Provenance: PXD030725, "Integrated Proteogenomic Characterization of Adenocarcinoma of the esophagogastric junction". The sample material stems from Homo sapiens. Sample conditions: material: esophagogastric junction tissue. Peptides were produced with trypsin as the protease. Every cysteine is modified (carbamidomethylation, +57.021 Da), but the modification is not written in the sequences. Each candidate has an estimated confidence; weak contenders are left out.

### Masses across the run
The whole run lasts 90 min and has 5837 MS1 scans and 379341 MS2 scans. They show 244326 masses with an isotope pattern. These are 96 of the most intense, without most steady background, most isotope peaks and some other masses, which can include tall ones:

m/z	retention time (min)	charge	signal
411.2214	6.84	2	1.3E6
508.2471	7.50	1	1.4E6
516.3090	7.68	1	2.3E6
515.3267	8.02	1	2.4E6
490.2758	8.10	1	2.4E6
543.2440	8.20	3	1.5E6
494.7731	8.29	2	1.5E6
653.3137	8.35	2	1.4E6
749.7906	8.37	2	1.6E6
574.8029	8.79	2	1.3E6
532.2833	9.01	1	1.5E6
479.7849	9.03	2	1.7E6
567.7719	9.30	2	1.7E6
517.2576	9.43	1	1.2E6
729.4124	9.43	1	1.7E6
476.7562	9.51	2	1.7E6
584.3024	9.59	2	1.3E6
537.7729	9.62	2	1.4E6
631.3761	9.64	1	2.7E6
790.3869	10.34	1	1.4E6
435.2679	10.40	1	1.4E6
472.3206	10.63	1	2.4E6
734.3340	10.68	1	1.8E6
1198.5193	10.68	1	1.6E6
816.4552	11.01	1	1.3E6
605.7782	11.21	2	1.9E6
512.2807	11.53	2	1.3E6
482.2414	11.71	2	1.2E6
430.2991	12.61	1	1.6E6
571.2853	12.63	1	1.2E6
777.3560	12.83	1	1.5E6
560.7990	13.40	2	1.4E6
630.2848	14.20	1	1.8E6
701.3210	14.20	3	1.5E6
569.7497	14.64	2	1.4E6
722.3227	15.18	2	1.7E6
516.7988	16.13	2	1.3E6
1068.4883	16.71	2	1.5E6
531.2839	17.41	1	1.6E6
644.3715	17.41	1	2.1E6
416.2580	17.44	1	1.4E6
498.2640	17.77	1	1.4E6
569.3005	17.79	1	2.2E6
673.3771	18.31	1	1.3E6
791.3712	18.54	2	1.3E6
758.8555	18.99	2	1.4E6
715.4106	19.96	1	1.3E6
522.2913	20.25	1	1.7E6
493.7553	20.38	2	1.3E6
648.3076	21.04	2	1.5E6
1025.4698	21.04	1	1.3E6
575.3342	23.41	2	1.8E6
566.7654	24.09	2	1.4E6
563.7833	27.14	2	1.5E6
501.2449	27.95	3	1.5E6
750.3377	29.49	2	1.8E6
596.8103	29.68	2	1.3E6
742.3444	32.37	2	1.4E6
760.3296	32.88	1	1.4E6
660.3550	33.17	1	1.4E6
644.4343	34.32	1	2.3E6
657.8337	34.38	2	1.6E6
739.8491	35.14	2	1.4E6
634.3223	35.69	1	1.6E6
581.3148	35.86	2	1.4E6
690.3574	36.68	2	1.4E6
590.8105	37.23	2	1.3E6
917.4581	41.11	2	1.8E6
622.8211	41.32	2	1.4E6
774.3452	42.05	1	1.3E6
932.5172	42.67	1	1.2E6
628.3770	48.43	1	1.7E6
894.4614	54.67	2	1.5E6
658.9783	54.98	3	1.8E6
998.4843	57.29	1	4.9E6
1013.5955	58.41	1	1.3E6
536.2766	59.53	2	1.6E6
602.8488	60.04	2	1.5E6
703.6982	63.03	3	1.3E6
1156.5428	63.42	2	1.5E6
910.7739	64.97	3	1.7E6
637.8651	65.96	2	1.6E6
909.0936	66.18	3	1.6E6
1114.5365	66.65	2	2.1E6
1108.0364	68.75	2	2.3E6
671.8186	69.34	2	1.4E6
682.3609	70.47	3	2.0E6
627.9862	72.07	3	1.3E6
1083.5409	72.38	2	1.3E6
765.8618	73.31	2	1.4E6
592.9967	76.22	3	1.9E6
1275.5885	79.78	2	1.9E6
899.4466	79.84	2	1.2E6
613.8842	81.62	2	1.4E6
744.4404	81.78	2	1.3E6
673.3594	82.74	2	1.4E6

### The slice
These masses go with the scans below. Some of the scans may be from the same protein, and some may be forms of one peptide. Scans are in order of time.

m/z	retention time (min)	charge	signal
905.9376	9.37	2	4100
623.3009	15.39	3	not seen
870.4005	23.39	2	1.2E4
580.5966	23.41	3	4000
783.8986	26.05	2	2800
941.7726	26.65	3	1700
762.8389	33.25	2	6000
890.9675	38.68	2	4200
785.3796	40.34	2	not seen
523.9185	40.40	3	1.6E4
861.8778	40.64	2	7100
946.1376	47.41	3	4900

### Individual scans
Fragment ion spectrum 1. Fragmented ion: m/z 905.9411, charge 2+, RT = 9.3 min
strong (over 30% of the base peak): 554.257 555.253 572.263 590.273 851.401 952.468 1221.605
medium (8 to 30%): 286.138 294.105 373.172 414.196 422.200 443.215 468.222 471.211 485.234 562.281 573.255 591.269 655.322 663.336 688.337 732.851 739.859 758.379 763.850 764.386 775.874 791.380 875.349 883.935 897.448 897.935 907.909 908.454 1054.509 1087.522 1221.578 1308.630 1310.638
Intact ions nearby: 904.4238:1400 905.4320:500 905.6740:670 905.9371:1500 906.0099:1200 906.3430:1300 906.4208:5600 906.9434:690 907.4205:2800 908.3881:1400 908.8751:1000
What each peak is: 414.196 b5-H2O, 468.222 y9-NH3^2, 485.234 b6-H2O, 554.257 y11-NH3^2, 562.281 a7, 572.263 b7-H2O, 590.273 b7, 663.336 y6, 758.379 b9, 764.386 y7, 775.874 y16-NH3^2, 952.468 y9, 1221.605 y12, 1308.630 y13
Possible peptides:
#1 ATASTASPATTSTAQSTTR 0.90

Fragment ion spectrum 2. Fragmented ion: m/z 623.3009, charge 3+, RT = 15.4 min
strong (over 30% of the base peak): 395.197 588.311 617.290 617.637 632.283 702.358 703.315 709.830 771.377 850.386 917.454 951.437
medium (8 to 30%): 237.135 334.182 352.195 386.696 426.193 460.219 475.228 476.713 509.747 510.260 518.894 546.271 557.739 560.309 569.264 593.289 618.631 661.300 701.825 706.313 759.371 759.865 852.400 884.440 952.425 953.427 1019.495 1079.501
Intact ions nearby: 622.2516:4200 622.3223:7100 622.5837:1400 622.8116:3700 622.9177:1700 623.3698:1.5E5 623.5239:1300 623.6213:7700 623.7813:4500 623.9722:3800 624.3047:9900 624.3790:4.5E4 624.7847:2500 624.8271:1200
What each peak is: 395.197 b7^2, 460.219 int CSVI, 475.228 b4, 509.747 b9^2, 588.311 b5, 617.290 precursor-H2O^3, 632.283 y5, 702.358 b6, 703.315 y6, 771.377 b7-H2O, 850.386 y7, 852.400 b15-H2O^2, 917.454 b8, 951.437 y8, 1079.501 y9
Possible peptides:
#1 KCSVINSQTFATCHSK 0.99

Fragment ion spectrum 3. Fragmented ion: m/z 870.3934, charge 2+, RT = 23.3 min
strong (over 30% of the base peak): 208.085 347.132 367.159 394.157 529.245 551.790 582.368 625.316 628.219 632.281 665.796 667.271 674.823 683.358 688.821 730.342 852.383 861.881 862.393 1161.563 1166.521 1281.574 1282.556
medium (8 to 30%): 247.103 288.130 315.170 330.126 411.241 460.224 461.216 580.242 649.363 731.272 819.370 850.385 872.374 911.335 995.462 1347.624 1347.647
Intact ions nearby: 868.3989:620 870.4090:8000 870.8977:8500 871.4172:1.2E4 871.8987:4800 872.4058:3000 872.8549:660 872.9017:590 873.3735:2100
What each peak is: 460.224 b4, 632.281 y5, 688.821 y12-NH3^2, 850.385 y7, 861.881 precursor-NH3^2, 1166.521 y10
Possible peptides:
#1 CSVINSQTFATCHSK 0.90
Probable co-eluting peptide: TYEWSSEEEEPVKK (2+), giving 394.157 b3, 580.242 b4, 667.271 b5, 1161.563 y10, 1347.647 y11

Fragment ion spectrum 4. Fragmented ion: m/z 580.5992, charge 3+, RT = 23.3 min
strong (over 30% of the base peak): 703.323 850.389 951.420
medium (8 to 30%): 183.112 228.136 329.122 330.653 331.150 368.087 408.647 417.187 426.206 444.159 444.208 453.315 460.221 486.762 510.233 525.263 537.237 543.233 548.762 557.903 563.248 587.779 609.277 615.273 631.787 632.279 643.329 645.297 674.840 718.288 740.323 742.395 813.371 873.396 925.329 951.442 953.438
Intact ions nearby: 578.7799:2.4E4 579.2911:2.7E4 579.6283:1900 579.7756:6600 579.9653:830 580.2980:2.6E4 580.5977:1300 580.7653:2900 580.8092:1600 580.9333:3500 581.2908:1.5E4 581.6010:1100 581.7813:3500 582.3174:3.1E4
Same neutral mass as scan 3, at another charge and at about the same time. The peaks in common include scan 3's b4, y5 and y7.
What each peak is: 329.122 b3-H2O, 417.187 y7-NH3^2, 460.221 b4, 631.787 y11-H2O^2, 632.279 y5, 703.323 y6, 850.389 y7, 951.442 y8
Possible peptides:
#1 CSVINSQTFATCHSK 0.90

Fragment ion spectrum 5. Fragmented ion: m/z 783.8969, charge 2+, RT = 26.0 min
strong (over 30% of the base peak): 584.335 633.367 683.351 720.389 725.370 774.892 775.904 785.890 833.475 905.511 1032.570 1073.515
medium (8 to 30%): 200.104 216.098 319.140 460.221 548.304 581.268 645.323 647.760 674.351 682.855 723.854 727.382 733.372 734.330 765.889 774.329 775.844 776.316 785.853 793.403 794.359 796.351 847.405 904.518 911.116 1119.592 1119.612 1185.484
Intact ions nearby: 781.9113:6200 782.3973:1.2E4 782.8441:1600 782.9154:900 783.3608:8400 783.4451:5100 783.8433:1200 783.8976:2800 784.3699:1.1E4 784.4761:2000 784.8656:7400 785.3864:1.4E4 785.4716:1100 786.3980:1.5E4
What each peak is: 200.104 int QA, 216.098 int SQ, 633.367 y6, 674.351 y14-NH3^2, 682.855 y14^2, 683.351 y14^2 13C, 720.389 y7, 733.372 y15^2, 734.330 b8, 774.892 precursor-H2O^2, 833.475 y8, 847.405 b9, 904.518 y9, 1032.570 y10, 1119.592 y11
Possible peptides:
#1 TTSGTSQALSSLNTAK 0.99

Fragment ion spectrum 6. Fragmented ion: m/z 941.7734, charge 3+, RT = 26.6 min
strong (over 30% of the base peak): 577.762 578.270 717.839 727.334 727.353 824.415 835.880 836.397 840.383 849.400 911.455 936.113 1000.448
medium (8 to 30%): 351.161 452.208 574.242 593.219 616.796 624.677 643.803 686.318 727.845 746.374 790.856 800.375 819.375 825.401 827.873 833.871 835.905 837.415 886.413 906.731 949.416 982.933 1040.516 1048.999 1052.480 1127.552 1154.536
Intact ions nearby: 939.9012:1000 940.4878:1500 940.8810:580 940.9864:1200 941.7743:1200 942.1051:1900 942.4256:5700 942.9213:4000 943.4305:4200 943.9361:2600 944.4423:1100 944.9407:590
What each peak is: 616.796 b13-H2O^2, 686.318 y14^2, 717.839 b15-H2O^2, 727.334 b8, 727.353 y7, 727.845 y15-H2O^2, 824.415 y8, 835.905 y17^2, 840.383 b18-H2O^2, 849.400 b18^2, 886.413 y18^2, 911.455 y9, 936.113 precursor-NH3^3, 1000.448 b21^2, 1048.999 b22^2, 1052.480 b11
Possible peptides:
#1 ATGSTHTAPPMTPTTSGTSQSPSSFSTAK 0.90

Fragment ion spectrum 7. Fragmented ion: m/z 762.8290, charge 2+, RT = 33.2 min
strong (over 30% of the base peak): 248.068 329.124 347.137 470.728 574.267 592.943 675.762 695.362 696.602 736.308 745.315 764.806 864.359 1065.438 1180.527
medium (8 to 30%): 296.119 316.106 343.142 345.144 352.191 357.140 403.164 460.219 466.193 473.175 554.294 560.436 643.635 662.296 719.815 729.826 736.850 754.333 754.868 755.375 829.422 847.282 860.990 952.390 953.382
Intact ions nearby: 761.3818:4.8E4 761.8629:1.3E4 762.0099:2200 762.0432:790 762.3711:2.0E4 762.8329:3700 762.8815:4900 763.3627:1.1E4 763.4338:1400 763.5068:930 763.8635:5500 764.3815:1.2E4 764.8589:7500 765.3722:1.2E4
What each peak is: 248.068 b2, 316.106 y2, 329.124 b3-H2O, 347.137 b3, 460.219 b4, 574.267 b5, 736.308 y6, 864.359 y7, 1065.438 y9
Possible peptides:
#1 CSVINSQTFATCH 0.99

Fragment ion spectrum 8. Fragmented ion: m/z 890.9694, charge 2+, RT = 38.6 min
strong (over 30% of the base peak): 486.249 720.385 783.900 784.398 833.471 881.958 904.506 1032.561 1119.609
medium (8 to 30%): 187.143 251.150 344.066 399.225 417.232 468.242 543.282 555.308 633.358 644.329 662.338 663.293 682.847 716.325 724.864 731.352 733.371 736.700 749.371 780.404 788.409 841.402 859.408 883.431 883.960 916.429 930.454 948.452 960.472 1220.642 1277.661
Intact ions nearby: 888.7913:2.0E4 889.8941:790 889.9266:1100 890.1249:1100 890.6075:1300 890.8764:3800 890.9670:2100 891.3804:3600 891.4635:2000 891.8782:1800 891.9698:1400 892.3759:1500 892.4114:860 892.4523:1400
Relative to scan 5, the neutral mass is about 214.14 Da heavier. The peaks in common include that scan's y6, y7, y8, y9, y10, y11, y14^2 and y15^2.
What each peak is: 187.143 a2, 399.225 b4-H2O, 417.232 b4, 486.249 b5-H2O, 543.282 b6-H2O, 633.358 y6, 644.329 b7-H2O, 662.338 b7, 682.847 y14^2, 720.385 y7, 724.864 y15-NH3^2, 731.352 b8-H2O, 733.371 y15^2, 749.371 b8, 783.900 y16^2, 833.471 y8, 859.408 b9-H2O, 881.958 precursor-H2O^2, 904.506 y9, 930.454 b10-H2O, 948.452 b10, 1032.561 y10, 1119.609 y11, 1220.642 y12, 1277.661 y13
Possible peptides:
#1 TLTTSGTSQALSSLNTAK 0.99

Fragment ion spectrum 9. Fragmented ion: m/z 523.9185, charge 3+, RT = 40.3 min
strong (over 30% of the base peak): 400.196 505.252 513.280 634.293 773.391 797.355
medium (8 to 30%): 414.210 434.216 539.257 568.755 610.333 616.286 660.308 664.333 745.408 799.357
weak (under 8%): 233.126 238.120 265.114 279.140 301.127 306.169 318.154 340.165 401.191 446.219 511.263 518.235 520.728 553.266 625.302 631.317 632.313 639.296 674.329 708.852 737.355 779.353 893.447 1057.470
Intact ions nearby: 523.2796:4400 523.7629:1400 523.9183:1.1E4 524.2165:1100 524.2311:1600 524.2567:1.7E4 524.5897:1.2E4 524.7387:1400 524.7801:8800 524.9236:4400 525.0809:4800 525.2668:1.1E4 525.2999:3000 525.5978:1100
What each peak is: 301.127 int YH, 400.196 b3, 414.210 int YHL, 434.216 y3, 505.252 y4, 511.263 int YHLP, 513.280 b4, 520.728 y8-NH3^2, 610.333 b5, 616.286 y5-H2O, 634.293 y5, 773.391 b6, 779.353 y6-H2O, 797.355 y6, 1057.470 y8
Possible peptides:
#1 VYHLPYYEACVR 0.99

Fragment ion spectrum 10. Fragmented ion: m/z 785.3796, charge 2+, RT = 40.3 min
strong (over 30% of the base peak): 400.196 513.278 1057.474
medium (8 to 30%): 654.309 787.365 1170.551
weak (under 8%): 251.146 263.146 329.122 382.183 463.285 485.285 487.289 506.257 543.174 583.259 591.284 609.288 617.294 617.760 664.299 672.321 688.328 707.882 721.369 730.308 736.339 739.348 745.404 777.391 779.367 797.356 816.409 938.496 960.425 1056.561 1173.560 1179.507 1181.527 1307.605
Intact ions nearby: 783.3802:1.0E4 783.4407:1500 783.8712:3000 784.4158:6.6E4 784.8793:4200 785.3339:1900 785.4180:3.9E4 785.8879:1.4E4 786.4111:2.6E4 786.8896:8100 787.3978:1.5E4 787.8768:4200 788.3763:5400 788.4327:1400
Same neutral mass as scan 9, at another charge and at about the same time. Shared peaks include scan 9's b3, b4, y6 and y8.
What each peak is: 382.183 b3-H2O, 400.196 b3, 485.285 a4, 513.278 b4, 654.309 y10^2, 797.356 y6, 960.425 y7, 1057.474 y8, 1170.551 y9, 1307.605 y10
Possible peptides:
#1 VYHLPYYEACVR 0.90

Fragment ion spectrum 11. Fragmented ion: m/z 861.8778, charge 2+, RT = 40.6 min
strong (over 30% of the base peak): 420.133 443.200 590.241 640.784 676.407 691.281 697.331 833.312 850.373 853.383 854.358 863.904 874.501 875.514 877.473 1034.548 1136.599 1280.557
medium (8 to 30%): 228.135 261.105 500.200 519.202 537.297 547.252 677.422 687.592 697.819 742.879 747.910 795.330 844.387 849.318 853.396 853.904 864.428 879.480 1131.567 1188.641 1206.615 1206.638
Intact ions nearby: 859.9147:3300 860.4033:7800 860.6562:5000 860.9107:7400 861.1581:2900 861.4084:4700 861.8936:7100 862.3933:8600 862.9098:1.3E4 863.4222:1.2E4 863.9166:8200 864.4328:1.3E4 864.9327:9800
What each peak is: none made
Possible peptides: unassigned

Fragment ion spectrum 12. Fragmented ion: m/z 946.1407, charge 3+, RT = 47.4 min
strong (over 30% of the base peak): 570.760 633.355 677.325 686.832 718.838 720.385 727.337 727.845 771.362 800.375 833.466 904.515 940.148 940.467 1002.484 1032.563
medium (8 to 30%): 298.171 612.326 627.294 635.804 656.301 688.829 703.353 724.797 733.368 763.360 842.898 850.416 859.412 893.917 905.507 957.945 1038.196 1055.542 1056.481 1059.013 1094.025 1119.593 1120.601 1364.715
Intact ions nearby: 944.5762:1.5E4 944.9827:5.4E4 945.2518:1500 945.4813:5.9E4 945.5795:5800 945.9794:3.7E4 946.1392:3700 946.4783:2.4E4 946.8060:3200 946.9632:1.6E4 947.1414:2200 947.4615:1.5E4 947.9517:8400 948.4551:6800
Relative to scan 8, the neutral mass is about 1055.48 Da heavier. Shared peaks include scan 8's y6, y7, y8, y9, y10, y11 and y15^2.
What each peak is: 633.355 y6, 635.804 b13^2, 656.301 b7, 677.325 b14-H2O^2, 703.353 y7-NH3, 720.385 y7, 727.337 b8, 727.845 b15-H2O^2, 733.368 y15^2, 771.362 b16-H2O^2, 833.466 y8, 850.416 b18-H2O^2, 859.412 b18^2, 893.917 b19-H2O^2, 904.515 y9, 940.148 precursor-H2O^3, 940.467 precursor-NH3^3, 957.945 b20-H2O^2, 1002.484 b21^2, 1032.563 y10, 1055.542 y21^2, 1056.481 b11, 1059.013 b22^2, 1094.025 b23-NH3^2, 1119.593 y11, 1120.601 y11 13C, 1364.715 y14
Possible peptides:
#1 ATGSTHTAPTMTLTTSGTSQALSSLNTAK 0.90

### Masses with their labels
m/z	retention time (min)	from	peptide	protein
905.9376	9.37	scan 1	ATASTASPATTSTAQSTTR	MUC6
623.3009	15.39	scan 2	KCSVINSQTFATCHSK	MUC6
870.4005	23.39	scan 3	CSVINSQTFATCHSK	MUC6
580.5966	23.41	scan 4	CSVINSQTFATCHSK	MUC6
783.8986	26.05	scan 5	TTSGTSQALSSLNTAK	MUC6
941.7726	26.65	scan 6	ATGSTHTAPPMTPTTSGTSQSPSSFSTAK	MUC6
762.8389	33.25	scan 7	CSVINSQTFATCH	MUC6
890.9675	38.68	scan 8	TLTTSGTSQALSSLNTAK	MUC6
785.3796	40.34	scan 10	VYHLPYYEACVR	MUC6
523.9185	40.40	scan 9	VYHLPYYEACVR	MUC6
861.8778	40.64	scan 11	unknown	-
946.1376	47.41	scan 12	ATGSTHTAPTMTLTTSGTSQALSSLNTAK	MUC6

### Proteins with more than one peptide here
- Scans 1, 2, 3, 4, 5, 6, 7, 8, 9, 10 and 12: 9 peptides of Mucin-6 (MUC6, Q6W4X9). These scans cover residues 1060-1087, 1308-1326, 1661-1689 and 1885-1913 of its 2439 residues.